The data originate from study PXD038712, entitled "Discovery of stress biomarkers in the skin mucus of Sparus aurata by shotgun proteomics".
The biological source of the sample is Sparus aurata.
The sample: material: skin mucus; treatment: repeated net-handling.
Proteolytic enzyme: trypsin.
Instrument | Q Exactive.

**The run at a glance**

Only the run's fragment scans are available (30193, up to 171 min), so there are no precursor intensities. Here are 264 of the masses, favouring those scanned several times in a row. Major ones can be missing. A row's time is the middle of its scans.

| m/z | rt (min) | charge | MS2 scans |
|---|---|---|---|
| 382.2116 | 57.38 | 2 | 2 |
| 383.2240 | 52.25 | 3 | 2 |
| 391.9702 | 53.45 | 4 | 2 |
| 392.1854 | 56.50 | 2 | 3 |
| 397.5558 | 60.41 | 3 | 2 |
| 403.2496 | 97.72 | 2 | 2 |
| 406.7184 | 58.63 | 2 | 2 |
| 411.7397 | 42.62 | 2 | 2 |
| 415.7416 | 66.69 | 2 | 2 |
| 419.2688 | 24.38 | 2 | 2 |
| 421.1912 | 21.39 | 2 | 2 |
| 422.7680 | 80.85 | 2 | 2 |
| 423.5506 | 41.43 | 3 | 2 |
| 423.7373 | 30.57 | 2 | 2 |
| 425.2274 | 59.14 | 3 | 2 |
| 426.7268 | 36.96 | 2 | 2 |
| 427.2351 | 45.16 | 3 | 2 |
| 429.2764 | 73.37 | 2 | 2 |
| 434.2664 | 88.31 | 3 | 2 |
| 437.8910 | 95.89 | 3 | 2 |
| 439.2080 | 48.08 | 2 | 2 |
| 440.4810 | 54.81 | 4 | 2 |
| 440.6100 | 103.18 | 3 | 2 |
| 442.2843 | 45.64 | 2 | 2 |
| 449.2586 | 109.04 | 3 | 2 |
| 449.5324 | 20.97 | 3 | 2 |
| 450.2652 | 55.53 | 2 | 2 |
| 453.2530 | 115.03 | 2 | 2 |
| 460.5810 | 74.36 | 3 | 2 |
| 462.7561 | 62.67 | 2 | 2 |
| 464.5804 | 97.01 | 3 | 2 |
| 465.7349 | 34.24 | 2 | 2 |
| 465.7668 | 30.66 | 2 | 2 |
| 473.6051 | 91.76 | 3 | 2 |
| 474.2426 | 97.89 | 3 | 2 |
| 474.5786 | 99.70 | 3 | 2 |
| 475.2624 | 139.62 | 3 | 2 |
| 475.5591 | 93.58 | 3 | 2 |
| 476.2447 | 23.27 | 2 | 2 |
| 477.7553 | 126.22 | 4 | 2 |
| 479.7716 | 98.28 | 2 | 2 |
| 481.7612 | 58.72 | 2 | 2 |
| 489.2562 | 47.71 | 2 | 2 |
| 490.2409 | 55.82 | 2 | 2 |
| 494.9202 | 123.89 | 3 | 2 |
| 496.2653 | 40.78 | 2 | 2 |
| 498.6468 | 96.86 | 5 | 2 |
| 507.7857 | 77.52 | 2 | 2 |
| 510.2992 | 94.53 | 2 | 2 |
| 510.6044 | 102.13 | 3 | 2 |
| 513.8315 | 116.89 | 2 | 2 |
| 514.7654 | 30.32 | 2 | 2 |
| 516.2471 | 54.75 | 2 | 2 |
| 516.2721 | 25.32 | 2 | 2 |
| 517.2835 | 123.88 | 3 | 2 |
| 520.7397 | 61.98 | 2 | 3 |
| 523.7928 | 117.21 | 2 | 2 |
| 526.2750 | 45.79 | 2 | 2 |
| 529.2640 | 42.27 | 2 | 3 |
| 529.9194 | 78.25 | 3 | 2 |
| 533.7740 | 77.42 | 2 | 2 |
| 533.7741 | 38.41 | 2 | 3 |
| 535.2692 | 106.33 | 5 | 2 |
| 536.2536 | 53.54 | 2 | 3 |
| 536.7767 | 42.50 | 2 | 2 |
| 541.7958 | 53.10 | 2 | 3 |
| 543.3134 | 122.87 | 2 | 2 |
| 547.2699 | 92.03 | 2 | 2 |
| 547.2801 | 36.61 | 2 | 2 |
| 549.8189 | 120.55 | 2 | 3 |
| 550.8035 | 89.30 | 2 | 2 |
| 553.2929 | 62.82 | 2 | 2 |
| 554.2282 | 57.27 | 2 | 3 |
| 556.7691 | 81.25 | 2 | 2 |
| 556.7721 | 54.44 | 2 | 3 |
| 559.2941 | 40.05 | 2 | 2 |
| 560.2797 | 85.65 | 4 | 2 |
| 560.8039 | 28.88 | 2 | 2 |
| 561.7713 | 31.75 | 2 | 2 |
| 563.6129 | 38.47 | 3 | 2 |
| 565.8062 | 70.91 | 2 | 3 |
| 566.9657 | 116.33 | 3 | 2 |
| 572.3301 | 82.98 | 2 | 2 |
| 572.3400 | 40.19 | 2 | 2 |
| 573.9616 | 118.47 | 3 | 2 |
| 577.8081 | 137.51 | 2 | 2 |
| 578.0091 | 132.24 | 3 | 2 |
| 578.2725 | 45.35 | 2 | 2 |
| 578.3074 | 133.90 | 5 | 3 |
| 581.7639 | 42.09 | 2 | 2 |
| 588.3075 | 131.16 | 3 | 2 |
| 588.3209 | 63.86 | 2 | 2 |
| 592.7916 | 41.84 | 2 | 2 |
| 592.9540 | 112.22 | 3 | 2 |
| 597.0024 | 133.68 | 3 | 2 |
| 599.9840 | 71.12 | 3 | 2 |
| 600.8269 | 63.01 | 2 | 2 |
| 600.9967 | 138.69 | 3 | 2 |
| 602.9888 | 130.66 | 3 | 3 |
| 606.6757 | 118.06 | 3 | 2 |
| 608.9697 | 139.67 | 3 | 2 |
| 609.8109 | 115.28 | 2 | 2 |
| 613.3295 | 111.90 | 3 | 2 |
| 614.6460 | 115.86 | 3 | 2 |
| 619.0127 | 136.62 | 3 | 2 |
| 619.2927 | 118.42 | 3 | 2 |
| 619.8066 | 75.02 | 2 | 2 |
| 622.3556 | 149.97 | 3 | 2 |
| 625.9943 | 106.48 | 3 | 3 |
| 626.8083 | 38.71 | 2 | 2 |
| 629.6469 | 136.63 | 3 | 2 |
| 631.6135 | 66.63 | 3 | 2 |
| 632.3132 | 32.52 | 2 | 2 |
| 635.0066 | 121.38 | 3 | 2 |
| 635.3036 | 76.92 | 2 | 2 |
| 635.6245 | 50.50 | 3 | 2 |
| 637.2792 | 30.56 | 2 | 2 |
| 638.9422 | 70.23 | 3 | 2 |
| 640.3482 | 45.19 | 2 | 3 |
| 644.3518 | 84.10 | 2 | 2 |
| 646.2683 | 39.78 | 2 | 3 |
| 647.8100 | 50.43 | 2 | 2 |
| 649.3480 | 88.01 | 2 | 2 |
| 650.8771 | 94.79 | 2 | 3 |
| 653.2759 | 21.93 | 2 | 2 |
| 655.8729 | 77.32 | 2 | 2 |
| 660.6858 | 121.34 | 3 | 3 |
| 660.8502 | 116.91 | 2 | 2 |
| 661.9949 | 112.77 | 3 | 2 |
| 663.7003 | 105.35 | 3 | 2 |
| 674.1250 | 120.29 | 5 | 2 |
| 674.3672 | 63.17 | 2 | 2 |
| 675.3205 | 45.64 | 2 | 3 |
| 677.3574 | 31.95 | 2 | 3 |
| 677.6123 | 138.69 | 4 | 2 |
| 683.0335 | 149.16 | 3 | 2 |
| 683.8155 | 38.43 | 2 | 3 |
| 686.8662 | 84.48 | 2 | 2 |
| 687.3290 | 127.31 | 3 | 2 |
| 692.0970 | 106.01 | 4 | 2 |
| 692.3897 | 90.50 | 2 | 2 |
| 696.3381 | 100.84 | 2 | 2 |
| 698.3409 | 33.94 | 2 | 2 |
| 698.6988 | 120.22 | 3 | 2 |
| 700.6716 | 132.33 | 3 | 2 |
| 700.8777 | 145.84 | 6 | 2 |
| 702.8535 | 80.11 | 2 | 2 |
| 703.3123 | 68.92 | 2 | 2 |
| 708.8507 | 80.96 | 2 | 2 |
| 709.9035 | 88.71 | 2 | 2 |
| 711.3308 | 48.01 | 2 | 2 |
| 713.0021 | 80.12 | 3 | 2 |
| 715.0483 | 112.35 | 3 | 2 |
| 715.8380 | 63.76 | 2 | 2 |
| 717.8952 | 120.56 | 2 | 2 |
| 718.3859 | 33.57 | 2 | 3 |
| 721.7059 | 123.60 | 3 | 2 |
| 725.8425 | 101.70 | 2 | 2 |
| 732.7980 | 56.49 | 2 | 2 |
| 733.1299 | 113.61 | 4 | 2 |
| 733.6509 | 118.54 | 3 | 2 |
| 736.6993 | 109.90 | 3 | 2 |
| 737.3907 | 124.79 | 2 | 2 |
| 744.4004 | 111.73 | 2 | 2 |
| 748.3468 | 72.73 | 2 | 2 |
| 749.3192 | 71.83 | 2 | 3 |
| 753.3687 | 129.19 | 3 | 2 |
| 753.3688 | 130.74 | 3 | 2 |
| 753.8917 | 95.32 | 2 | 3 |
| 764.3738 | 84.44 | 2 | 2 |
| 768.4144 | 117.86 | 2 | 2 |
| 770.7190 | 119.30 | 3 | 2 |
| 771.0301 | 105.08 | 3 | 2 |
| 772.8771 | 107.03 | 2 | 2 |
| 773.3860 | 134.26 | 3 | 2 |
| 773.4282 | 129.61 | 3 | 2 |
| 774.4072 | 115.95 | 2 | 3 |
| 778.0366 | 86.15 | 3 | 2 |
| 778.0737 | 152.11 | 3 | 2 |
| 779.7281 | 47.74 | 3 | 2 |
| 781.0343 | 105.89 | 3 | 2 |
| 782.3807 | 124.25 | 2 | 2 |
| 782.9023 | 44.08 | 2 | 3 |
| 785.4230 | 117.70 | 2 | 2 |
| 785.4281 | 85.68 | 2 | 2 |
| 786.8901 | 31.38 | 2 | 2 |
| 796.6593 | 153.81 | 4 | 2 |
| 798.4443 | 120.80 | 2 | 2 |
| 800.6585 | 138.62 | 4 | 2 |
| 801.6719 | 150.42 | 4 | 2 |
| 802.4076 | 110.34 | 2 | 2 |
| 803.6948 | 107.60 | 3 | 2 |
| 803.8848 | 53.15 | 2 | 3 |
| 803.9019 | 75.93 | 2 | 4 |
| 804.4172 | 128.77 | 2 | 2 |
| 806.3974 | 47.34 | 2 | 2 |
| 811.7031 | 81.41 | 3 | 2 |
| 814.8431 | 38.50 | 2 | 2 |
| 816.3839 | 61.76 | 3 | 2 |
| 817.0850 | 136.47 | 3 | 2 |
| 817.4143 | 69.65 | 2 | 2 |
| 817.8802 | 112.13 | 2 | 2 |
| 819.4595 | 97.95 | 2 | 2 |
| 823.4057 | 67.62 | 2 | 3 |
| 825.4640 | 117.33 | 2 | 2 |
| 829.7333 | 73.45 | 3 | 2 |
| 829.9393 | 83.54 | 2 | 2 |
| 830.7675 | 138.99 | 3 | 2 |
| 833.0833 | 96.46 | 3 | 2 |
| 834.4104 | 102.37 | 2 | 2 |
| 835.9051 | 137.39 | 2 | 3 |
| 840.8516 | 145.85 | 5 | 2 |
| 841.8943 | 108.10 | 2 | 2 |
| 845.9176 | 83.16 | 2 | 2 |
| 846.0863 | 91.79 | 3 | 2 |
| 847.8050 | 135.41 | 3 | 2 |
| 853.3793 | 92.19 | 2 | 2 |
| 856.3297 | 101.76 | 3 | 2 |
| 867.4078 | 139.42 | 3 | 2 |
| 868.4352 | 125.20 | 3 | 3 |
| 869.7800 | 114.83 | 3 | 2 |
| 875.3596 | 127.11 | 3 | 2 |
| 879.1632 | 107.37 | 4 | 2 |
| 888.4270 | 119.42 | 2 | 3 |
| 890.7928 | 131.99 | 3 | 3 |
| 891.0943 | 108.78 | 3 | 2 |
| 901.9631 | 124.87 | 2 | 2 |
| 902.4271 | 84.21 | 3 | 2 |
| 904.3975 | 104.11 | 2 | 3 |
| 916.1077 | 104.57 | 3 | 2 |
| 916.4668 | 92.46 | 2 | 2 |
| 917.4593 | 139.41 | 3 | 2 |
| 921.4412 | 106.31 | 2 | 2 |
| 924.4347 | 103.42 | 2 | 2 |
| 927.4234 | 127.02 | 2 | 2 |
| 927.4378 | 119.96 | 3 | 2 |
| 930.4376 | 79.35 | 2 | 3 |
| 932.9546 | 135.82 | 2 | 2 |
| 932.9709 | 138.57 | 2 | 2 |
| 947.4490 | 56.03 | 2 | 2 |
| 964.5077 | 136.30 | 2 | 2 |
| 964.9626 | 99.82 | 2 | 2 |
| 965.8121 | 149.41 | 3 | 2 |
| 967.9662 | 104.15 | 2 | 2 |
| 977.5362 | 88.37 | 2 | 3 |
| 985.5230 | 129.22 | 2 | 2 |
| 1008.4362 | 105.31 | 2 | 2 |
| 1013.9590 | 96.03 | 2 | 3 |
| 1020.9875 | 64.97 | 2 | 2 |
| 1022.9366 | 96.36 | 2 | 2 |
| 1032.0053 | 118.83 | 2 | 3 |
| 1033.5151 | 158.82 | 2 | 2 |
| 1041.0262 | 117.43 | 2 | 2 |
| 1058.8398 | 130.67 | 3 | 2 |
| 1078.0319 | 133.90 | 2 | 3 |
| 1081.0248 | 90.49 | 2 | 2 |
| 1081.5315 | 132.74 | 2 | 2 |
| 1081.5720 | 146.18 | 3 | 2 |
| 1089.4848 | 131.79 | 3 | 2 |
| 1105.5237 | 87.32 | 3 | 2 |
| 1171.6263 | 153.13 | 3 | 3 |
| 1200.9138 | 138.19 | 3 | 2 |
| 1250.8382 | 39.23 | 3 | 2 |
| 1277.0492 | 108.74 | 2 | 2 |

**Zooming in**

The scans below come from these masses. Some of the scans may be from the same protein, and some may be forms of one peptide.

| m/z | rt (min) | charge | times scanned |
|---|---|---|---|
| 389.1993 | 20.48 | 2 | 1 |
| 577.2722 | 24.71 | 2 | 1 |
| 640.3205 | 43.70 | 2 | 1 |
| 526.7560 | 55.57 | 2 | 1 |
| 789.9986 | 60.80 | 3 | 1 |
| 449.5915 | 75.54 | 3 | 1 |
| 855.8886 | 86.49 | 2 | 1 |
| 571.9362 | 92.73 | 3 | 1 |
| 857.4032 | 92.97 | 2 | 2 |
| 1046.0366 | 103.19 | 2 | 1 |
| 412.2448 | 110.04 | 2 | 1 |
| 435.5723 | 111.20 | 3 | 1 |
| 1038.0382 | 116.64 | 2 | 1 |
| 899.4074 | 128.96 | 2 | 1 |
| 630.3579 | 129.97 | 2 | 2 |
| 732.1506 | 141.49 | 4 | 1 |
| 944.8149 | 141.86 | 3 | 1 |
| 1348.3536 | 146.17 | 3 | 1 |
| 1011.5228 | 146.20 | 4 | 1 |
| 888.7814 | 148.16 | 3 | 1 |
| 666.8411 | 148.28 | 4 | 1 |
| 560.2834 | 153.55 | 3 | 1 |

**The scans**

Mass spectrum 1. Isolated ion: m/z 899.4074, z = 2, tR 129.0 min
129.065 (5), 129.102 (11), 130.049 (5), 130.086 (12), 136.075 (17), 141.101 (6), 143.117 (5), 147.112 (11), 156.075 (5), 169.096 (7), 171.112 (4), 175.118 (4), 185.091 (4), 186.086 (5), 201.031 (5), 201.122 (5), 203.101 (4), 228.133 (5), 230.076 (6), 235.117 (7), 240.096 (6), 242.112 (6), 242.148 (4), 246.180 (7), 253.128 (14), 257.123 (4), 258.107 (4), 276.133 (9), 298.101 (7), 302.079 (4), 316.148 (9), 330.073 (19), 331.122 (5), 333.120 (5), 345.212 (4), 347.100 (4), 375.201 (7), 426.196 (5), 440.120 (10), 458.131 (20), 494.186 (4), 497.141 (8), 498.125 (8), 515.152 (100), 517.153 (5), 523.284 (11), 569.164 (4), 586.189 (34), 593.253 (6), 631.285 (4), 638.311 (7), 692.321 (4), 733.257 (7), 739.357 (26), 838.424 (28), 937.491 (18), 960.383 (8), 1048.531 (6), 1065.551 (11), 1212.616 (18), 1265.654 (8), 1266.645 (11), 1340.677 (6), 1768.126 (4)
Proposed peptide: C[+39.9949]GEQGAFQVVTDNYVK (0.75)
Source protein: Isoleucine--tRNA ligase, cytoplasmic (IARS1, A0A671U5C9), if the peptide is right
Fragment matches: 129.065 is internal GA, 129.102 is y1-H2O, 130.086 is y1-NH3, 136.075 is imm Y, 147.112 is y1, 186.086 is internal QG, 201.031 is b2, 201.122 is internal VT, 228.133 is internal QV, 230.076 is internal DN, 240.096 is internal EQ-H2O, 246.180 is y2, 257.123 is internal QGA, 258.107 is internal EQ, 276.133 is internal FQ, 302.079 is a3, 316.148 is internal VTD, 330.073 is b3, 331.122 is internal TDN, 375.201 is internal FQV, 440.120 is b4-H2O, 458.131 is b4, 494.186 is internal TDNY, 497.141 is b5-H2O, 498.125 is b5-NH3, 515.152 is b5, 523.284 is y4, 569.164 is b6-NH3, 586.189 is b6, 638.311 is y5, 733.257 is b7, 739.357 is y6, 838.424 is y7, 937.491 is y8, 960.383 is b9, 1048.531 is y9-NH3, 1065.551 is y9, 1212.616 is y10, 1265.654 is y11-H2O, 1340.677 is y12

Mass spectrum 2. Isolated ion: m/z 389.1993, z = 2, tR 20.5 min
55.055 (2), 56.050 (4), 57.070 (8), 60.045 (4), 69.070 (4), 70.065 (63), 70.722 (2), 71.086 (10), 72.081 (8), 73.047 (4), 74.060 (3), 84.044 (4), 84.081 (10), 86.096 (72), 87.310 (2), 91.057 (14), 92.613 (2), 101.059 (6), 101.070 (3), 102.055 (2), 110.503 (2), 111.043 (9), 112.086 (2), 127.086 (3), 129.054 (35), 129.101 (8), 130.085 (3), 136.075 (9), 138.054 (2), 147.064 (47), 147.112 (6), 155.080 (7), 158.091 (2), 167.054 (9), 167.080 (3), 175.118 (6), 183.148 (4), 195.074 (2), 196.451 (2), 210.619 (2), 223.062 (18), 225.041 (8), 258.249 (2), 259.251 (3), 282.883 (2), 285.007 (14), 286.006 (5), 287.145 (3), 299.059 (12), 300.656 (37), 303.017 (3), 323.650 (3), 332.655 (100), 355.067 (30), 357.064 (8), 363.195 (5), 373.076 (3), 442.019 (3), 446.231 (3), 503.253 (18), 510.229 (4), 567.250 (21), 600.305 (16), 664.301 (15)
Proposed peptide: IPGM[+15.9949]STR (0.99)
Source protein: C-factor-like (LOC115575889, A0A671YWK5)
Fragment matches: 60.045 is imm S, 70.065 is imm P, 74.060 is imm T, 86.096 is imm L/I, 112.086 is imm R-NH3, 127.086 is internal PG-CO, 155.080 is internal PG, 158.091 is y1-NH3, 175.118 is y1, 183.148 is a2, 300.656 is y6-CH4SO^2, 323.650 is y6-H2O^2, 332.655 is y6^2, 363.195 is y3, 446.231 is y4-CH4SO, 503.253 is y5-CH4SO, 510.229 is y4, 567.250 is y5, 600.305 is y6-CH4SO, 664.301 is y6

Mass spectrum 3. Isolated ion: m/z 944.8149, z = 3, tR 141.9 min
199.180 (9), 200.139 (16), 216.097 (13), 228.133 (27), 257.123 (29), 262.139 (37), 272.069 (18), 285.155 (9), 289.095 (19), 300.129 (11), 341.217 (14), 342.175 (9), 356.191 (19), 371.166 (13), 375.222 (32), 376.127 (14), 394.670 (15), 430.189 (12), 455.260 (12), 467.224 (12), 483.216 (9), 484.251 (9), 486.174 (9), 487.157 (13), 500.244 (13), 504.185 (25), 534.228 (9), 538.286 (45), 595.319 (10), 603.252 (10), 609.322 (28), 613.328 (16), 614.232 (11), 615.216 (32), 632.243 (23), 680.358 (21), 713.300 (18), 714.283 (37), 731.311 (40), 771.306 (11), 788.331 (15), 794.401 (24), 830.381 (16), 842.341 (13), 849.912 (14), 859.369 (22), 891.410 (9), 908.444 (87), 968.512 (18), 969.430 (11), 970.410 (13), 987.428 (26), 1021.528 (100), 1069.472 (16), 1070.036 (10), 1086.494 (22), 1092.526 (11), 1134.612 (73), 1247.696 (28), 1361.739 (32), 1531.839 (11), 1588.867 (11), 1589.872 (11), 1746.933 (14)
Proposed peptide: QC[+57.0215]SQQVGAQVGTGGLNLLINNAAYLDK (0.99)
Source protein: C-factor-like (LOC115575889, A0A671YWK5)
Fragment matches: 200.139 is internal QV-CO, 216.097 is internal SQ, 228.133 is internal QV, 257.123 is internal QQ, 262.139 is y2, 272.069 is b2-NH3, 285.155 is internal QVG, 289.095 is b2, 300.129 is internal NNA, 341.217 is internal LNL, 342.175 is internal INN, 356.191 is internal QQV, 371.166 is internal NNAA, 375.222 is y3, 376.127 is b3, 455.260 is internal LINN, 486.174 is b4-H2O, 487.157 is b4-NH3, 504.185 is b4, 538.286 is y4, 609.322 is y5, 614.232 is b5-H2O, 615.216 is b5-NH3, 632.243 is b5, 680.358 is y6, 713.300 is b6-H2O, 714.283 is b6-NH3, 731.311 is b6, 771.306 is b7-NH3, 788.331 is b7, 794.401 is y7, 842.341 is b8-NH3, 859.369 is b8, 891.410 is y8-NH3, 908.444 is y8, 987.428 is b9, 1021.528 is y9, 1069.472 is b10-NH3, 1086.494 is b10, 1134.612 is y10, 1247.696 is y11, 1361.739 is y12, 1531.839 is y14, 1588.867 is y15, 1589.872 is y15 iso1, 1746.933 is y17

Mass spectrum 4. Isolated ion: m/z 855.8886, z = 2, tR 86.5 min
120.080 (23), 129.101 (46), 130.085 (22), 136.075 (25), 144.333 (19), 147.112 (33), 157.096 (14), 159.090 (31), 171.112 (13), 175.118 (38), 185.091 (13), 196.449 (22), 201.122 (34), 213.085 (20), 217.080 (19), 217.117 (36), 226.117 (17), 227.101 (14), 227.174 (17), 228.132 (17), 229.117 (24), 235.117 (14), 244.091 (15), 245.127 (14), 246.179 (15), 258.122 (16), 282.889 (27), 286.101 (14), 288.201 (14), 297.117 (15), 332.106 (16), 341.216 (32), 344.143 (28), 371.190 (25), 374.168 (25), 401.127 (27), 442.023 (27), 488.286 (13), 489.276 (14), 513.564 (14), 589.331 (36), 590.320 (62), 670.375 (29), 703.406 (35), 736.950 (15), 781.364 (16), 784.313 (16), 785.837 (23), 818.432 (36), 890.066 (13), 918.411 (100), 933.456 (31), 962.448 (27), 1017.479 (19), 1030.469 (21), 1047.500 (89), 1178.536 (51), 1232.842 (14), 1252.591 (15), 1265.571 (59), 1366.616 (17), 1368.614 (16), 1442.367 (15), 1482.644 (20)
Proposed peptide: IDDTSMNDDITNSLR as its M+1 isotope (0.99)
Source protein: Exosome complex exonuclease RRP44 (DIS3, A0A671TU16)
Fragment matches: 175.118 is y1, 201.122 is a2, 229.117 is b2, 288.201 is y2, 332.106 is internal DDT, 344.143 is b3, 489.276 is y4, 590.320 is y5, 703.406 is y6, 818.432 is y7, 933.456 is y8, 1030.469 is y9-NH3, 1047.500 is y9, 1178.536 is y10, 1265.571 is y11, 1366.616 is y12

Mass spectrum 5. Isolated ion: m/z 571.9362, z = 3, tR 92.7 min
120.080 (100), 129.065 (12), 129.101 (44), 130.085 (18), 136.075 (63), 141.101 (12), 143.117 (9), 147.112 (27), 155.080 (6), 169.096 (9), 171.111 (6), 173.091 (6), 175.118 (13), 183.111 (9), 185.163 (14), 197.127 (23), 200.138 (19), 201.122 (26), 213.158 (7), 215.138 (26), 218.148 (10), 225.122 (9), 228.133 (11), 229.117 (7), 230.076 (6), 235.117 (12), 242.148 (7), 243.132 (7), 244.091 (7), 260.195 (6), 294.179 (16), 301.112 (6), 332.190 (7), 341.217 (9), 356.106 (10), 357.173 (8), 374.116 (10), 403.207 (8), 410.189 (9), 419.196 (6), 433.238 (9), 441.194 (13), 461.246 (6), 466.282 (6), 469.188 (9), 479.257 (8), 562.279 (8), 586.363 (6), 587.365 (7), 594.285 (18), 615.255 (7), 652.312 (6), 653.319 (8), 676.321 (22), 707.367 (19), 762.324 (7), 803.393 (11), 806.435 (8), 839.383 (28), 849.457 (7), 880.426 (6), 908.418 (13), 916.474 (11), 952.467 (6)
Proposed peptide: EEDIQFLYNENTAK (0.99)
Source protein: Isoleucine--tRNA ligase, cytoplasmic (IARS1, A0A671U5C9)
Fragment matches: 120.080 is imm F, 129.101 is y1-H2O, 130.085 is y1-NH3, 136.075 is imm Y, 147.112 is y1, 155.080 is internal TA-H2O, 173.091 is internal TA, 200.138 is y2-H2O, 201.122 is y2-NH3, 218.148 is y2, 229.117 is internal DI, 242.148 is internal IQ, 244.091 is internal NE, 356.106 is b3-H2O, 357.173 is internal DIQ, 374.116 is b3, 433.238 is y4, 469.188 is b4-H2O, 562.279 is y5, 615.255 is b5, 676.321 is y6, 762.324 is b6, 839.383 is y7, 952.467 is y8

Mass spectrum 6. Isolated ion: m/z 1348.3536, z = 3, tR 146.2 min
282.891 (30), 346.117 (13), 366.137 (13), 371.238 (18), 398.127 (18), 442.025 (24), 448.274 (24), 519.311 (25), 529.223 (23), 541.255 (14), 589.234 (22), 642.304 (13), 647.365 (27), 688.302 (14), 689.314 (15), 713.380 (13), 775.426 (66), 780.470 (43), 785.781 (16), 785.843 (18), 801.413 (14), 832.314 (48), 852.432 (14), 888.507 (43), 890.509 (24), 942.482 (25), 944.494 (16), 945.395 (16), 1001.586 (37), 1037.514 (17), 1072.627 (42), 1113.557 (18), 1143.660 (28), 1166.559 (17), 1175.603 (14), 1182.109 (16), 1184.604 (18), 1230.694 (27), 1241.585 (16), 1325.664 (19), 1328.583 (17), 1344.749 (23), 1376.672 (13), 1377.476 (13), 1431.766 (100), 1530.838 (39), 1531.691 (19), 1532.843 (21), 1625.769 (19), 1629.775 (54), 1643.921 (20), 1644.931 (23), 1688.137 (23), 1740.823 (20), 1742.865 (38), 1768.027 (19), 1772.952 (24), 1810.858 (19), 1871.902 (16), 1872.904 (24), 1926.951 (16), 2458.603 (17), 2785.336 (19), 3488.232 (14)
Proposed peptide: SGVNC[+57.0215]AVSAAQKDELVLEGNDIELVSNSAALIQQATTVK (0.99)
Source protein: Large ribosomal subunit protein uL6 (RPL9, A0A671TGX5)
Fragment matches: 346.117 is internal NC[+57.0215]A, 448.274 is y4, 519.311 is y5, 589.234 is b6, 647.365 is y6, 688.302 is b7, 775.426 is y7, 888.507 is y8, 1001.586 is y9, 1072.627 is y10, 1143.660 is y11, 1230.694 is y12, 1344.749 is y13, 1431.766 is y14, 1530.838 is y15, 1629.775 is b16, 1643.921 is y16, 1644.931 is y16 iso1, 1742.865 is b17, 1772.952 is y17, 1871.902 is b18, 1872.904 is b18 iso1

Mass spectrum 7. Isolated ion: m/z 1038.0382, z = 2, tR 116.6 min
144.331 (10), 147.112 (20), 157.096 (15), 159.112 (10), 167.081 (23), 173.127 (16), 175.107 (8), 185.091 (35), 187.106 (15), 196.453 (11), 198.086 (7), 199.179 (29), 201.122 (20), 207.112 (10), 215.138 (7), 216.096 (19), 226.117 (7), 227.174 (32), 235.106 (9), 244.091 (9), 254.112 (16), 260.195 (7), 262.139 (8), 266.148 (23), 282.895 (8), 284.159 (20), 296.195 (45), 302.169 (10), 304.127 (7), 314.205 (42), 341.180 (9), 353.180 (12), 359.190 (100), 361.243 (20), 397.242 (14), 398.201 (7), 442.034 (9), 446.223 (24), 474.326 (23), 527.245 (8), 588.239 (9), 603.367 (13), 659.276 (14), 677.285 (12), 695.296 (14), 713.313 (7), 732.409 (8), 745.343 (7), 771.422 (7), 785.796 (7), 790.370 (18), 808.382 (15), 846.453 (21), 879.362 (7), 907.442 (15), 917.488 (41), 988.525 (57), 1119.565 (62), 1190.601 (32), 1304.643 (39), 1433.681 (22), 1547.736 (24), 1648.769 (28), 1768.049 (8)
Proposed peptide: LLSLTNENAMAANEELTIK (0.99)
Source protein: Endoplasmin (HSP90B1, A0A671XH81)
Fragment matches: 147.112 is y1, 173.127 is internal LS-CO, 198.086 is internal TN-H2O, 199.179 is a2, 201.122 is internal LS, 215.138 is internal LT, 216.096 is internal TN, 227.174 is b2, 244.091 is internal NE, 260.195 is y2, 284.159 is internal SLT-H2O, 296.195 is b3-H2O, 302.169 is internal SLT, 314.205 is b3, 361.243 is y3, 474.326 is y4, 603.367 is y5, 732.409 is y6, 771.422 is b7, 846.453 is y7, 917.488 is y8, 988.525 is y9, 1119.565 is y10, 1190.601 is y11, 1304.643 is y12, 1433.681 is y13, 1547.736 is y14, 1648.769 is y15

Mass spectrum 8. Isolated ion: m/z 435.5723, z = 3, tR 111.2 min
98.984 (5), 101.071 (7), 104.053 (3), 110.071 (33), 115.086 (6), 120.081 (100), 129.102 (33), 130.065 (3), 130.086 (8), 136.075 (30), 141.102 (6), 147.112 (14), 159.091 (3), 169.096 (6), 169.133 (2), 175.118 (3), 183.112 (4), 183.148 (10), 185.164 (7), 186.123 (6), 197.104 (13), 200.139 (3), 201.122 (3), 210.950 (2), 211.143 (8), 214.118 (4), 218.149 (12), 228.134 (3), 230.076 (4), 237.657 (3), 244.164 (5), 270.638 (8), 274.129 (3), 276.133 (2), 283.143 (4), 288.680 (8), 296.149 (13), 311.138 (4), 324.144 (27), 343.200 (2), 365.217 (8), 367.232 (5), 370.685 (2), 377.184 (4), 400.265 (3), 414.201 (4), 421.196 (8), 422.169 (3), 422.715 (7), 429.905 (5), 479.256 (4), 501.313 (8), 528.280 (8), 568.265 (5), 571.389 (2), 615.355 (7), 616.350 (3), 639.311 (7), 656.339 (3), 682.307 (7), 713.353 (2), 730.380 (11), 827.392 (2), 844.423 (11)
Proposed peptide: YKPLFQYFAK (0.99)
Source protein: Isoleucine--tRNA ligase, cytoplasmic (IARS1, A0A671U5C9)
Fragment matches: 101.071 is imm Q, 120.081 is imm F, 129.102 is y1-H2O, 130.086 is y1-NH3, 136.075 is imm Y, 147.112 is y1, 183.112 is y3^2, 200.139 is y2-H2O, 201.122 is y2-NH3, 218.149 is y2, 365.217 is y3, 528.280 is y4, 639.311 is y5-NH3, 656.339 is y5

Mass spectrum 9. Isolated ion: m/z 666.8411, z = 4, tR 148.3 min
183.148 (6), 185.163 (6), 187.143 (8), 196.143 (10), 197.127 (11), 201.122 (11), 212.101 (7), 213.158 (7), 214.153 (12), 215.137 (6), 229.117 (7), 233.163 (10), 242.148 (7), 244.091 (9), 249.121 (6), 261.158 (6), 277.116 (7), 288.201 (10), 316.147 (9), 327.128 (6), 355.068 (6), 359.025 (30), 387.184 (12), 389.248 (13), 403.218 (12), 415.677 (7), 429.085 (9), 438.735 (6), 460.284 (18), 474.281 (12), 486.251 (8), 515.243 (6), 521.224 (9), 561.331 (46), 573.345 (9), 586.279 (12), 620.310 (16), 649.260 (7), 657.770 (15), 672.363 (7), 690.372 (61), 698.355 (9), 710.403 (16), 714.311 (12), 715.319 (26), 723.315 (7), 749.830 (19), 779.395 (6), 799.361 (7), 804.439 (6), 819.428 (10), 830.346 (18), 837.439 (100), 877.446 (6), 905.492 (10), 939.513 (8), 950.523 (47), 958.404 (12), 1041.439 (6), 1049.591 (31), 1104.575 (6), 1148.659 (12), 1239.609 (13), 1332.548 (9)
Proposed peptide: KVGDDAEDQTASDLAVVLFETATLR (0.99)
Source protein: Endoplasmin (HSP90B1, A0A671XH81)
Fragment matches: 185.163 is internal VL-CO, 187.143 is internal TL-CO, 197.127 is internal TL-H2O, 201.122 is internal DL-CO, 213.158 is internal VL, 215.137 is internal TL, 229.117 is internal DL, 233.163 is internal LF-CO, 244.091 is internal DQ, 249.121 is b5-H2O^2, 261.158 is internal LF, 277.116 is internal FE, 288.201 is y2, 316.147 is internal SDL, 387.184 is internal ASDL, 389.248 is y3, 415.677 is b8^2, 460.284 is y4, 515.243 is b5, 521.224 is b10-H2O^2, 561.331 is y5, 586.279 is b6, 657.770 is b13-H2O^2, 672.363 is y6-H2O, 690.372 is y6, 714.311 is b14-H2O^2, 715.319 is b7, 723.315 is b14^2, 749.830 is b15-H2O^2, 799.361 is b16-H2O^2, 819.428 is y7-H2O, 830.346 is b8, 837.439 is y7, 950.523 is y8, 958.404 is b9, 1041.439 is b10-H2O, 1049.591 is y9, 1148.659 is y10, 1332.548 is b13
Probably mixed in: QLFSPLHALNFGVGGDATQHVLWR [z=4] - 242.148 is b2, 474.281 is y3, 573.345 is y4, 710.403 is y5, 939.513 is y7, 1239.609 is y11

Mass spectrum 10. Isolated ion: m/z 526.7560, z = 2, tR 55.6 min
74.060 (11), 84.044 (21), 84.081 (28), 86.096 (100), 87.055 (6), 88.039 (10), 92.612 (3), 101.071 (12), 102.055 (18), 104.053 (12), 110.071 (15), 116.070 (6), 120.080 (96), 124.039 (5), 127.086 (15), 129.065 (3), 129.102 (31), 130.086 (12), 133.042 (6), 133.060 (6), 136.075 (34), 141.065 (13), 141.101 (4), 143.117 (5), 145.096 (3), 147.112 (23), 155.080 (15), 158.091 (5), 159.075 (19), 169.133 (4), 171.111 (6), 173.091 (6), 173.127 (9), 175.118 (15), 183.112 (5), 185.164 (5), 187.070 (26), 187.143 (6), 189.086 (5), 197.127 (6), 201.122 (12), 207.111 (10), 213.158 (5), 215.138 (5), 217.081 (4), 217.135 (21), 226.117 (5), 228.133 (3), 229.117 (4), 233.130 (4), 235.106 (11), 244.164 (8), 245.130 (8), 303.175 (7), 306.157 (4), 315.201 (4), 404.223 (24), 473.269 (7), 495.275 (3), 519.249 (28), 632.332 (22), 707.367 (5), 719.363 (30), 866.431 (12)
Proposed peptide: GEFSLDTAGR (0.99)
Source protein: Glycine--tRNA ligase (GARS1, A0A671WF47)
Fragment matches: 74.060 is imm T, 84.044 is imm E-H2O, 86.096 is imm L/I, 88.039 is imm D, 101.071 is internal AG-CO, 102.055 is imm E, 120.080 is imm F, 129.065 is internal AG, 145.096 is internal TA-CO, 155.080 is internal TA-H2O, 158.091 is y1-NH3, 159.075 is a2, 173.091 is internal TA, 173.127 is internal SL-CO, 175.118 is y1, 183.112 is internal SL-H2O, 187.070 is b2, 189.086 is internal DT-CO, 201.122 is internal SL, 207.111 is internal FS-CO, 217.081 is internal DT, 229.117 is internal LD, 235.106 is internal FS, 303.175 is y3, 404.223 is y4, 519.249 is y5, 632.332 is y6, 719.363 is y7, 866.431 is y8

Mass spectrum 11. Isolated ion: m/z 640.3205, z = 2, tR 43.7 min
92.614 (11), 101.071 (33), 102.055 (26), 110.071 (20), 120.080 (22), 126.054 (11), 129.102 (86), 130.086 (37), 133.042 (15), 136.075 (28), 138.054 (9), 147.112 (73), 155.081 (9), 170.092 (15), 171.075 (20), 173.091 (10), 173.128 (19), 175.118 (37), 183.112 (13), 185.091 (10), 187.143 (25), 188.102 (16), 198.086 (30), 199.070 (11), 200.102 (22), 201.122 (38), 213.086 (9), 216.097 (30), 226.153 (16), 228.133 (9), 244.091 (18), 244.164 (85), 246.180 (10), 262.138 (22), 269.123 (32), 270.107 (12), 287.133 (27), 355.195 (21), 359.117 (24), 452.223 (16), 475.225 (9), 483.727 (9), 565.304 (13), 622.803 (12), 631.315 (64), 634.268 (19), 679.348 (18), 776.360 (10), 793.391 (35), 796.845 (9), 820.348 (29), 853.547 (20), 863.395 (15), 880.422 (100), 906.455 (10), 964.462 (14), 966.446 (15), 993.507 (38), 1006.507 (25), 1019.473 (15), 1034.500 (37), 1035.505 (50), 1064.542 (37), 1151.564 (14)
Proposed peptide: QSALSNNLNYR (0.99)
Source protein: Exosome complex exonuclease RRP44 (DIS3, A0A671TU16)
Fragment matches: 101.071 is a1, 136.075 is imm Y, 175.118 is y1, 188.102 is a2, 198.086 is b2-H2O, 199.070 is b2-NH3, 216.097 is b2, 269.123 is b3-H2O, 270.107 is b3-NH3, 287.133 is b3, 452.223 is y3, 565.304 is y4, 631.315 is parent-H2O^2, 679.348 is y5, 776.360 is y6-NH3, 793.391 is y6, 863.395 is y7-NH3, 880.422 is y7, 993.507 is y8, 1064.542 is y9, 1151.564 is y10

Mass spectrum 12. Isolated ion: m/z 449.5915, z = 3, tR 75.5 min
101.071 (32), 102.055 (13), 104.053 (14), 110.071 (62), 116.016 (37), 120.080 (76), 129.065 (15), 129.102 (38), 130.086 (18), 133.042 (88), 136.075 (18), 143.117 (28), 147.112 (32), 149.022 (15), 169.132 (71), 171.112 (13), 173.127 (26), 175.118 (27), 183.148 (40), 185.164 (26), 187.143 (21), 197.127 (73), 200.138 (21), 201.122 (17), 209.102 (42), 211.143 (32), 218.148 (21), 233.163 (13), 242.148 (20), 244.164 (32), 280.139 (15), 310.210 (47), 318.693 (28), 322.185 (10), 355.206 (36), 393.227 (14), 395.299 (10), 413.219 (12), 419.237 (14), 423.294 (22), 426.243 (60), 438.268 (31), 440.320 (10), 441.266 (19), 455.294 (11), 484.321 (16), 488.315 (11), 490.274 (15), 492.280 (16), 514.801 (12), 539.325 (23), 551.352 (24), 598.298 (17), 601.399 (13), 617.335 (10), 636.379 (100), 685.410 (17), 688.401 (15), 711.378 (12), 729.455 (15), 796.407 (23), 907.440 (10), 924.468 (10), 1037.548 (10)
Proposed peptide: LPVIQC[+57.0215]PLAHAK (0.99)
Source protein: N-acetylneuraminate lyase (npl, A0A671X4G8)
Fragment matches: 101.071 is imm Q, 110.071 is imm H, 129.102 is y1-H2O, 130.086 is y1-NH3, 133.042 is imm C(cam), 147.112 is y1, 183.148 is a2, 200.138 is y2-H2O, 201.122 is y2-NH3, 211.143 is b2, 218.148 is y2, 280.139 is internal AHA, 310.210 is b3, 318.693 is y6^2, 322.185 is internal LAH, 355.206 is y3, 395.299 is a4, 419.237 is internal PLAH, 423.294 is b4, 426.243 is y4, 438.268 is internal PVIQ, 490.274 is internal PLAHA, 539.325 is y5, 551.352 is b5, 598.298 is internal PVIQC[+57.0215], 617.335 is y11^2, 636.379 is y6, 711.378 is b6, 796.407 is y7, 907.440 is y8-NH3, 924.468 is y8, 1037.548 is y9

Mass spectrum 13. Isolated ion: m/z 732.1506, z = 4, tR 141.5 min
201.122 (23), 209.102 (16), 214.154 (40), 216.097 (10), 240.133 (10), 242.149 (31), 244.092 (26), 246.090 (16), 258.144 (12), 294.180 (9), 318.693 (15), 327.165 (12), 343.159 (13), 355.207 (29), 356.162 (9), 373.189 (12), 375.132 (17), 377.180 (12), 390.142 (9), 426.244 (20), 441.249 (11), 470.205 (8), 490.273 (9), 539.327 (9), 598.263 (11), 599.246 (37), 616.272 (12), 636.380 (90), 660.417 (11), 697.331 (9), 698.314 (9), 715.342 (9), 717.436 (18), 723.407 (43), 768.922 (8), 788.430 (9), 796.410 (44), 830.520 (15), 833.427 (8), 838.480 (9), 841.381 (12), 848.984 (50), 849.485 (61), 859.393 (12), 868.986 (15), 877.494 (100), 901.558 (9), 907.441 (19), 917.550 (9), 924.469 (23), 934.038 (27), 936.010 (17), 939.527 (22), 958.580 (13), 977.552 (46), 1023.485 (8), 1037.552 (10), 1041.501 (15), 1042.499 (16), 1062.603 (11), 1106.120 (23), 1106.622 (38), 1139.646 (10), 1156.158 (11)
Against scan 12, the neutral mass is about 1578.82 Da heavier. The peaks in common include that scan's y3, y4, y5, y6, y6^2, y7, y8 and y9.
Proposed peptide: QLMNEVSGLSLGPPRLPVIQC[+57.0215]PLAHAK (0.99)
Source protein: N-acetylneuraminate lyase (npl, A0A671X4G8)
Fragment matches: 201.122 is y2-NH3, 209.102 is internal AH, 214.154 is a2, 216.097 is internal NE-CO, 240.133 is internal SGL-H2O, 242.149 is b2, 244.092 is internal NE, 246.090 is internal MN, 258.144 is internal SGL, 318.693 is y6^2, 343.159 is internal NEV, 355.207 is y3, 356.162 is b3-NH3, 373.189 is b3, 375.132 is internal MNE, 426.244 is y4, 470.205 is b4-NH3, 490.273 is internal PLAHA, 539.327 is y5, 598.263 is b5-H2O, 599.246 is b5-NH3, 616.272 is b5, 636.380 is y6, 660.417 is internal PPRLPV, 697.331 is b6-H2O, 698.314 is b6-NH3, 715.342 is b6, 796.410 is y7, 841.381 is b8-H2O, 848.984 is y15^2, 849.485 is y15^2 iso1, 859.393 is b8, 868.986 is y16-NH3^2, 877.494 is y16^2, 907.441 is y8-NH3, 924.469 is y8, 934.038 is y17^2, 936.010 is b18-H2O^2, 977.552 is y18^2, 1037.552 is y9, 1041.501 is b10-H2O, 1042.499 is b10-H2O iso1, 1062.603 is y20^2, 1106.120 is y21^2, 1106.622 is y21^2 iso1
Probably mixed in: QPVSLTGNLLFFK [z=2] - 294.180 is y2, 441.249 is y3, 838.480 is y7, 939.527 is y8, 1139.646 is y10

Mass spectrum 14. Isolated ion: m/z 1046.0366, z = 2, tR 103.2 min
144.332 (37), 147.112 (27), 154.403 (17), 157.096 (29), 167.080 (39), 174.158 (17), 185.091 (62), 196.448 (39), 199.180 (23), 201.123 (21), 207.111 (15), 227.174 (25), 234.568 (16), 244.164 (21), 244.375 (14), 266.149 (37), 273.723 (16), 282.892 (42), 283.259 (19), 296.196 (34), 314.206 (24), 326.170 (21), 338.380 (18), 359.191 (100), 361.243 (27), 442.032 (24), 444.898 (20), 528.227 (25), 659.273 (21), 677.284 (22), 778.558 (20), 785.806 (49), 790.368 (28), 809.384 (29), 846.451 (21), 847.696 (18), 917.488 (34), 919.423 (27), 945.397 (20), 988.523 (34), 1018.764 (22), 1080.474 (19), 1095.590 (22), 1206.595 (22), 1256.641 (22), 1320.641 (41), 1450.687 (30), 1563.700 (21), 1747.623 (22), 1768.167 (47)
Compared with scan 7, this peptide measures about 16.00 Da heavier. The peaks in common include scan 7's b2, b3, y1, y3, y7, y8 and y9. Shifted by that mass: that scan's y11 to 1206.595, y12 to 1320.641.
Proposed peptide: LLSLTNENAM[+15.9949]AANEELTIK (0.99)
Source protein: Endoplasmin (HSP90B1, A0A671XH81)
Fragment matches: 147.112 is y1, 199.180 is a2, 227.174 is b2, 296.196 is b3-H2O, 314.206 is b3, 361.243 is y3, 846.451 is y7, 917.488 is y8, 988.523 is y9, 1206.595 is y11, 1256.641 is y12-CH4SO, 1320.641 is y12

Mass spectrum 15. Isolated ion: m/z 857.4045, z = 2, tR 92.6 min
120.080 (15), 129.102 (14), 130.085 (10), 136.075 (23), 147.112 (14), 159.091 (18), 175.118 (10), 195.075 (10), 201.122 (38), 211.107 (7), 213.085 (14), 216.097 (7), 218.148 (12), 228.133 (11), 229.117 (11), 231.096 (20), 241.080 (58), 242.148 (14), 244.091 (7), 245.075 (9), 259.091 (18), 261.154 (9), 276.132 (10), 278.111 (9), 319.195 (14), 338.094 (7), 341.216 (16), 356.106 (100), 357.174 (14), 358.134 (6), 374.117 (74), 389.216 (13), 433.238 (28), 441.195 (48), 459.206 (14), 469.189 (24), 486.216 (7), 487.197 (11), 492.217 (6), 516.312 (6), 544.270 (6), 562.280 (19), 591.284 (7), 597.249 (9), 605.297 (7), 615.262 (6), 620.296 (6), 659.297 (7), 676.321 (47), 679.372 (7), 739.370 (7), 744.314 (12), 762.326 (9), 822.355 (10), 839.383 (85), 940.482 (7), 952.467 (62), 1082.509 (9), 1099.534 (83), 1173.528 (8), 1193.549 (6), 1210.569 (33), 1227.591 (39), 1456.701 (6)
Same neutral mass as scan 5, at another charge and at about the same time. The peaks in common include scan 5's b6, y1, y2, y4, y5, y6, y7 and y8.
Proposed peptide: EEDIQFLYNENTAK (0.99)
Source protein: Isoleucine--tRNA ligase, cytoplasmic (IARS1, A0A671U5C9)
Fragment matches: 120.080 is imm F, 129.102 is y1-H2O, 130.085 is y1-NH3, 136.075 is imm Y, 147.112 is y1, 201.122 is y2-NH3, 216.097 is internal NT, 218.148 is y2, 229.117 is internal DI, 231.096 is a2, 241.080 is b2-H2O, 242.148 is internal IQ, 244.091 is internal NE, 245.075 is internal ED, 259.091 is b2, 276.132 is internal QF, 278.111 is internal YN, 319.195 is y3, 356.106 is b3-H2O, 357.174 is internal DIQ, 358.134 is internal NEN, 374.117 is b3, 389.216 is internal IQF, 433.238 is y4, 459.206 is a4, 469.189 is b4-H2O, 486.216 is internal EDIQ, 487.197 is b4, 544.270 is y5-H2O, 562.280 is y5, 597.249 is b5-H2O, 605.297 is y10-H2O^2, 615.262 is b5, 659.297 is y6-NH3, 676.321 is y6, 744.314 is b6-H2O, 762.326 is b6, 822.355 is y7-NH3, 839.383 is y7, 952.467 is y8, 1082.509 is y9-NH3, 1099.534 is y9, 1210.569 is y10-NH3, 1227.591 is y10

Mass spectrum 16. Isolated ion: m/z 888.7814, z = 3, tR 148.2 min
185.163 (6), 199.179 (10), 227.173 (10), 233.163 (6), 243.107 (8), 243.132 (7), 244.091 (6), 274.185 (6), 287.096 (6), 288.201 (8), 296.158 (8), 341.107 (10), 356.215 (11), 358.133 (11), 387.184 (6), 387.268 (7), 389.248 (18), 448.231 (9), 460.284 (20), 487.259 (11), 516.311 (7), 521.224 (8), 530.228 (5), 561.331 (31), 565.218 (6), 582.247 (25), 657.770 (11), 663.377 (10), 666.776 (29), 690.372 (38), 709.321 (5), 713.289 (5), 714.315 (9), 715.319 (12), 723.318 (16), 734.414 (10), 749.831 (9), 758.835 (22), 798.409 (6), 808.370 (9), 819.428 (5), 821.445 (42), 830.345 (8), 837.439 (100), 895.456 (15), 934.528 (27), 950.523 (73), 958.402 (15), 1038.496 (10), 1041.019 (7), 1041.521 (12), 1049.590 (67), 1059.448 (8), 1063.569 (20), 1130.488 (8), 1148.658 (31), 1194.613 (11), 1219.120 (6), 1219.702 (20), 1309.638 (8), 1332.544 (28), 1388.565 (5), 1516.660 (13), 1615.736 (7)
Same neutral mass as scan 9, in a different charge state and at about the same time. The peaks in common include scan 9's y3, y4, y5, y6, y7, y8, y9 and y10.
Proposed peptide: KVGDDAEDQTASDLAVVLFETATLR (0.99)
Source protein: Endoplasmin (HSP90B1, A0A671XH81)
Fragment matches: 244.091 is internal DQ, 288.201 is y2, 387.184 is internal ASDL, 389.248 is y3, 460.284 is y4, 521.224 is b10-H2O^2, 530.228 is b10^2, 561.331 is y5, 657.770 is b13-H2O^2, 666.776 is b13^2, 690.372 is y6, 714.315 is b14-H2O^2, 715.319 is b7, 723.318 is b14^2, 749.831 is b15-H2O^2, 758.835 is b15^2, 808.370 is b16^2, 819.428 is y7-H2O, 830.345 is b8, 837.439 is y7, 950.523 is y8, 958.402 is b9, 1049.590 is y9, 1059.448 is b10, 1130.488 is b11, 1148.658 is y10, 1219.702 is y11, 1332.544 is b13, 1516.660 is b15, 1615.736 is b16

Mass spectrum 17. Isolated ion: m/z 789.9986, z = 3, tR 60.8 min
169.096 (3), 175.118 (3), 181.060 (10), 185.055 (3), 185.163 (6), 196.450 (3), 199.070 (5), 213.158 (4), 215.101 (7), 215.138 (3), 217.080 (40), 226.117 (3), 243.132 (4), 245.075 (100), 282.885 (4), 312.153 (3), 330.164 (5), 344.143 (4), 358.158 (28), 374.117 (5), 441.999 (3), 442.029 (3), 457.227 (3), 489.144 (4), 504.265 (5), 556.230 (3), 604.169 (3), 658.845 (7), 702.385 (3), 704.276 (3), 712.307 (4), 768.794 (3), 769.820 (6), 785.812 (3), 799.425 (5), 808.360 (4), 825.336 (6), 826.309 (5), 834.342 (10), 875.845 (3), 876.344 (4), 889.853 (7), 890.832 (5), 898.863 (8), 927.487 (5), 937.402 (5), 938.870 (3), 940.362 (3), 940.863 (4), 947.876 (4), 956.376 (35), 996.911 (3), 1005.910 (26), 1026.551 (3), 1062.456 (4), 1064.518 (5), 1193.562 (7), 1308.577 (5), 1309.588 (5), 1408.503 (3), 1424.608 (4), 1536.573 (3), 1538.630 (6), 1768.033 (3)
Proposed peptide: DEIVDEEDDDESTRTDKDEL (0.50); DEIVDEEDDDESTRTDKDEI (0.50)
The I/L forms fit the peaks equally well.
Source protein: Endoplasmin (HSP90B1, A0A671XH81)
Fragment matches (best match): 185.163 is internal IV-CO, 213.158 is internal IV, 215.101 is internal VD, 217.080 is a2, 243.132 is y2-H2O, 245.075 is b2, 330.164 is a3, 344.143 is internal VDE, 358.158 is b3, 374.117 is internal DEE, 457.227 is b4, 489.144 is internal DEED, 504.265 is y4, 712.307 is y12^2, 769.820 is y13^2, 825.336 is y14-H2O^2, 834.342 is y14^2, 889.853 is y15-H2O^2, 898.863 is y15^2, 956.376 is y16^2, 996.911 is b17^2, 1005.910 is y17^2, 1062.456 is y18^2, 1064.518 is y9, 1193.562 is y10, 1308.577 is y11, 1309.588 is y11 iso1, 1538.630 is y13

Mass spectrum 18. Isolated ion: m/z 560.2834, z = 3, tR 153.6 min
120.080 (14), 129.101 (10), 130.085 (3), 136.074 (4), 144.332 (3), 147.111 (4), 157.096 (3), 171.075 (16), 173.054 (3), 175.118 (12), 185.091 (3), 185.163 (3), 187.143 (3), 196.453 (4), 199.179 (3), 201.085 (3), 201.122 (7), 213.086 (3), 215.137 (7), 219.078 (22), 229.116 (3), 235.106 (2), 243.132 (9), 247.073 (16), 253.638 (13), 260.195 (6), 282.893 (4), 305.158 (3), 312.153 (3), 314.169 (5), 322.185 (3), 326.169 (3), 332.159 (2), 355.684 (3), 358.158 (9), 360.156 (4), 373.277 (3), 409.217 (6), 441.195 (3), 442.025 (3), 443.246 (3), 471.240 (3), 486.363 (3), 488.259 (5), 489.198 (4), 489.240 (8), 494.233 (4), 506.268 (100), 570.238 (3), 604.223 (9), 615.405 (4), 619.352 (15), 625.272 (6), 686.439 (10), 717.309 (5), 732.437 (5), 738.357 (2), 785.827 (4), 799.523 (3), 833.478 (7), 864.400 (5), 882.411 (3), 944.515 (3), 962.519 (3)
Proposed peptide: DMLEDIETLIPSFR (0.99)
Source protein: N-acetylneuraminate lyase (npl, A0A671X4G8)
Fragment matches: 120.080 is imm F, 157.096 is internal PS-CO, 175.118 is y1, 185.091 is internal PS, 187.143 is internal TL-CO, 201.122 is internal DI-CO, 215.137 is internal TL, 219.078 is a2, 229.116 is internal DI, 235.106 is internal SF, 243.132 is internal LE, 247.073 is b2, 253.638 is y4^2, 305.158 is y2-NH3, 322.185 is y2, 332.159 is a3, 358.158 is internal LED, 360.156 is b3, 409.217 is y3, 471.240 is internal LEDI, 488.259 is y4-H2O, 489.198 is b4, 489.240 is y4-NH3, 506.268 is y4, 604.223 is b5, 619.352 is y5, 717.309 is b6, 732.437 is y6, 833.478 is y7, 944.515 is y8-H2O, 962.519 is y8
Probably mixed in: DGALHMIGSLAEILLK [z=3] - 147.111 is y1, 173.054 is b2, 260.195 is y2, 373.277 is y3, 486.363 is y4, 494.233 is b5, 615.405 is y5, 625.272 is b6, 686.439 is y6, 738.357 is b7, 799.523 is y7, 882.411 is b9

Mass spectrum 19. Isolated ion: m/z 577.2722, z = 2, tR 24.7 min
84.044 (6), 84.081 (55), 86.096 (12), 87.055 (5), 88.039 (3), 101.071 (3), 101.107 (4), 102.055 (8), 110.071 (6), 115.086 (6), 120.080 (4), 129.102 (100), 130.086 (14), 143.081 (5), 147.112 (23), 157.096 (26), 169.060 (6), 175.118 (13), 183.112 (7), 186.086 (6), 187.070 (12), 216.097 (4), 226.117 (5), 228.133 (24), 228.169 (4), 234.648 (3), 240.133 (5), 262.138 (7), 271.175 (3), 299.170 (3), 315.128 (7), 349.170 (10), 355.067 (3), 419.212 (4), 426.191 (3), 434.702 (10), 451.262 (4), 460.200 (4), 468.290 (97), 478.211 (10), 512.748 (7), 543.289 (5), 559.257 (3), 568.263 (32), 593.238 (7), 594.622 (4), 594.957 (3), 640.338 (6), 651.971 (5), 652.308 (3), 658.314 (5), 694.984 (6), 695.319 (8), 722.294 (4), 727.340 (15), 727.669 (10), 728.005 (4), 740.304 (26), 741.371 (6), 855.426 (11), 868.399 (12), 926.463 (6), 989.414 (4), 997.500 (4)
Proposed peptide: EGVKFDESDK (0.99)
Source protein: Endoplasmin (HSP90B1, A0A671XH81)
Fragment matches: 84.044 is imm E-H2O, 84.081 is imm K-NH3, 88.039 is imm D, 101.107 is imm K, 102.055 is a1, 120.080 is imm F, 129.102 is y1-H2O, 130.086 is y1-NH3, 147.112 is y1, 169.060 is b2-H2O, 187.070 is b2, 262.138 is y2, 349.170 is y3, 426.191 is y7-NH3^2, 434.702 is y7^2, 460.200 is y4-H2O, 478.211 is y4, 512.748 is y9^2, 543.289 is b5-H2O, 568.263 is parent-H2O^2, 593.238 is y5, 658.314 is b6-H2O, 722.294 is y6-H2O, 740.304 is y6, 868.399 is y7, 989.414 is b9-H2O
Probably mixed in: GVAANTGDPPVR [z=2] - 157.096 is b2, 175.118 is y1, 228.133 is b3, 299.170 is b4, 468.290 is y4, 640.338 is y6, 855.426 is y8, 926.463 is y9, 997.500 is y10

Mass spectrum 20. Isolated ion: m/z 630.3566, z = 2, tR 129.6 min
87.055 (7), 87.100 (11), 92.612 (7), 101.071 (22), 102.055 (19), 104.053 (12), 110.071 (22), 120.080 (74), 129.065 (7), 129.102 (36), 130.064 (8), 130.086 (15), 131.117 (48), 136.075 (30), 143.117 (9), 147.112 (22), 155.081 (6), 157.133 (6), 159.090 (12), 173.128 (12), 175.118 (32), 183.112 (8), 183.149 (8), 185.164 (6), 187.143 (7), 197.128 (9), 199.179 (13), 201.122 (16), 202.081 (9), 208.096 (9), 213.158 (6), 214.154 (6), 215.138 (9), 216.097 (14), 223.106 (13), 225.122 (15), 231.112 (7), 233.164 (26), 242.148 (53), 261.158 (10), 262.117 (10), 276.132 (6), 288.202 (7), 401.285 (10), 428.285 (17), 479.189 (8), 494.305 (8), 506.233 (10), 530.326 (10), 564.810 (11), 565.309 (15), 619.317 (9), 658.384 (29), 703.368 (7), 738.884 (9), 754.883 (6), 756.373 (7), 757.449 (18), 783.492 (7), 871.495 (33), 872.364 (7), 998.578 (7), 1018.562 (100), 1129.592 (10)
Proposed peptide: IQFNVQELLR (0.99)
Source protein: N-acetylneuraminate lyase (npl, A0A671X4G8)
Fragment matches: 87.055 is imm N, 101.071 is imm Q, 102.055 is imm E, 120.080 is imm F, 175.118 is y1, 214.154 is a2, 225.122 is b2-NH3, 242.148 is b2, 262.117 is internal FN, 276.132 is internal QF, 288.202 is y2, 401.285 is y3, 530.326 is y4, 564.810 is y9-H2O^2, 565.309 is y9-H2O^2 iso1, 658.384 is y5, 757.449 is y6, 871.495 is y7, 1018.562 is y8, 1129.592 is y9-NH3

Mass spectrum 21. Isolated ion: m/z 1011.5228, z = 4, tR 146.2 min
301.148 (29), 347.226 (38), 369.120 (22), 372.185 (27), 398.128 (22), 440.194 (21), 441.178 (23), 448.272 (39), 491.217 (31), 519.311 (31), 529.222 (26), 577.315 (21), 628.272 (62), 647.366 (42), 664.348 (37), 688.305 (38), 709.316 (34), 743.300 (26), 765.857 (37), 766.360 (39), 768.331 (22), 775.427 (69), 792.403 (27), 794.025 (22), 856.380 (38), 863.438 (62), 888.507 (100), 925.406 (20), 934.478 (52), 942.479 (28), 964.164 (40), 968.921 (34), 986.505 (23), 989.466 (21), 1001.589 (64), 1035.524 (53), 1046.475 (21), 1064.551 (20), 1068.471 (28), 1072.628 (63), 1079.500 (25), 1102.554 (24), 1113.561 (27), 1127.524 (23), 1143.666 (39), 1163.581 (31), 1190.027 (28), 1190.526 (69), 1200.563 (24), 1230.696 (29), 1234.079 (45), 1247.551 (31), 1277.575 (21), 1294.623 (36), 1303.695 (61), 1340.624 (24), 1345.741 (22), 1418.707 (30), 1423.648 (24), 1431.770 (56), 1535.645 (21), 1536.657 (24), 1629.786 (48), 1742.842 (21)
The same neutral mass as scan 6, at another charge and at about the same time. Recurring here: that scan's y6, y7, y8, y9, y10, y11, y12 and y14.
Proposed peptide: SGVNC[+57.0215]AVSAAQKDELVLEGNDIELVSNSAALIQQATTVK (0.90)
Source protein: Large ribosomal subunit protein uL6 (RPL9, A0A671TGX5)
Fragment matches: 301.148 is internal VSN, 347.226 is y3, 372.185 is internal QKD, 448.272 is y4, 519.311 is y5, 647.366 is y6, 688.305 is b7, 709.316 is b14^2, 765.857 is b15^2, 766.360 is b15^2 iso1, 775.427 is y7, 888.507 is y8, 1001.589 is y9, 1072.628 is y10, 1079.500 is b21^2, 1127.524 is b22-NH3^2, 1143.666 is y11, 1200.563 is b23^2, 1230.696 is y12, 1431.770 is y14, 1629.786 is b16, 1742.842 is b17

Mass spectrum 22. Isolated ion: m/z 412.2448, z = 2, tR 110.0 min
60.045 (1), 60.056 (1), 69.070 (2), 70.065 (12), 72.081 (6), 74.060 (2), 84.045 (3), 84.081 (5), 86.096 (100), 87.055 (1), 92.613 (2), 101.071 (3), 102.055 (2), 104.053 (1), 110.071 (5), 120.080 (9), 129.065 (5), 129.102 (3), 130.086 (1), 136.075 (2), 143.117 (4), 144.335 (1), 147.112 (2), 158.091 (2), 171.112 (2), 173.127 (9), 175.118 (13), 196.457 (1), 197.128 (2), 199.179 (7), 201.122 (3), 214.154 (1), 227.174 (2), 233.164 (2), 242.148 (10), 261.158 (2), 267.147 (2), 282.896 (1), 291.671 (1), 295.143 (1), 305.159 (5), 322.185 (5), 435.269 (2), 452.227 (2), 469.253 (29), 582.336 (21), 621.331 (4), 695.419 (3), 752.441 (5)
Proposed peptide: AGLIFFR (0.99)
Source protein: Serine hydroxymethyltransferase (SHMT2, A0A671XUY7)
Fragment matches: 86.096 is imm L/I, 101.071 is a2, 120.080 is imm F, 129.065 is b2, 143.117 is internal GL-CO, 158.091 is y1-NH3, 171.112 is internal GL, 175.118 is y1, 199.179 is internal LI-CO, 214.154 is a3, 227.174 is internal LI, 233.164 is internal IF-CO, 242.148 is b3, 261.158 is internal IF, 267.147 is internal FF-CO, 291.671 is y4^2, 295.143 is internal FF, 305.159 is y2-NH3, 322.185 is y2, 452.227 is y3-NH3, 469.253 is y3, 582.336 is y4, 695.419 is y5, 752.441 is y6

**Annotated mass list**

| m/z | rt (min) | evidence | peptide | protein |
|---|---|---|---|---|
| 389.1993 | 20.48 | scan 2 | IPGM[+15.9949]STR | C-factor-like (A0A671YWK5) |
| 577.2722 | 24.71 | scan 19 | EGVKFDESDK | HSP90B1 |
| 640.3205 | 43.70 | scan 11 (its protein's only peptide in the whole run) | QSALSNNLNYR | DIS3 (rests on one peptide) |
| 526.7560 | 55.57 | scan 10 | GEFSLDTAGR | GARS1 |
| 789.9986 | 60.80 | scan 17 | DEIVDEEDDDESTRTDKDEL (I or L uncertain) | HSP90B1 |
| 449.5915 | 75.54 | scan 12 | LPVIQC[+57.0215]PLAHAK | npl |
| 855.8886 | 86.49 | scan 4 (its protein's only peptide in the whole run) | IDDTSMNDDITNSLR as its M+1 isotope | DIS3 (rests on one peptide) |
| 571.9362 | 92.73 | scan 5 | EEDIQFLYNENTAK | IARS1 |
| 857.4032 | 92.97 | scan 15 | EEDIQFLYNENTAK | IARS1 |
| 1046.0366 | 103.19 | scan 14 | LLSLTNENAM[+15.9949]AANEELTIK | HSP90B1 |
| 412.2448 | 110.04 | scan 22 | AGLIFFR | SHMT2 |
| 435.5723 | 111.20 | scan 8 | YKPLFQYFAK | IARS1 |
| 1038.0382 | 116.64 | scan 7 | LLSLTNENAMAANEELTIK | HSP90B1 |
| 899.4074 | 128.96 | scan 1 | C[+39.9949]GEQGAFQVVTDNYVK (uncertain) | IARS1, if the peptide is right |
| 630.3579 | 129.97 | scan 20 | IQFNVQELLR | npl |
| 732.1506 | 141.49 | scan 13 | QLMNEVSGLSLGPPRLPVIQC[+57.0215]PLAHAK | npl |
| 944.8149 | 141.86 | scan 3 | QC[+57.0215]SQQVGAQVGTGGLNLLINNAAYLDK | C-factor-like (A0A671YWK5) |
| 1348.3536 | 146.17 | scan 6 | SGVNC[+57.0215]AVSAAQKDELVLEGNDIELVSNSAALIQQATTVK | RPL9 |
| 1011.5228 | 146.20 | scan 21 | SGVNC[+57.0215]AVSAAQKDELVLEGNDIELVSNSAALIQQATTVK | RPL9 |
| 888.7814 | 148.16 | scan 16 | KVGDDAEDQTASDLAVVLFETATLR | HSP90B1 |
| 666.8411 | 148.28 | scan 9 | KVGDDAEDQTASDLAVVLFETATLR | HSP90B1 |
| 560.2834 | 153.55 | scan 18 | DMLEDIETLIPSFR | npl |

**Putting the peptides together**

- Scans 2 and 3: 2 peptides of C-factor-like (LOC115575889, A0A671YWK5). These scans cover residues 75-101 and 143-149 of its 247 residues.
- Scans 4 and 11: 2 peptides of Exosome complex exonuclease RRP44 (DIS3, A0A671TU16). These scans cover residues 610-624 and 823-833 of its 966 residues.
- Scans 5, 8 and 15: 2 peptides of Isoleucine--tRNA ligase, cytoplasmic (IARS1, A0A671U5C9). These scans cover residues 315-324 and 699-712 of its 1294 residues. Scan 1 may belong here too.
- Scans 7, 9, 14, 16, 17 and 19: 4 peptides of Endoplasmin (HSP90B1, A0A671XH81). These scans cover residues 117-135, 599-608, 705-729 and 788-807 of its 840 residues.
- Scans 12, 13, 18 and 20: 4 peptides of N-acetylneuraminate lyase (npl, A0A671X4G8). These scans cover residues 161-174, 248-257 and 271-297 of its 310 residues.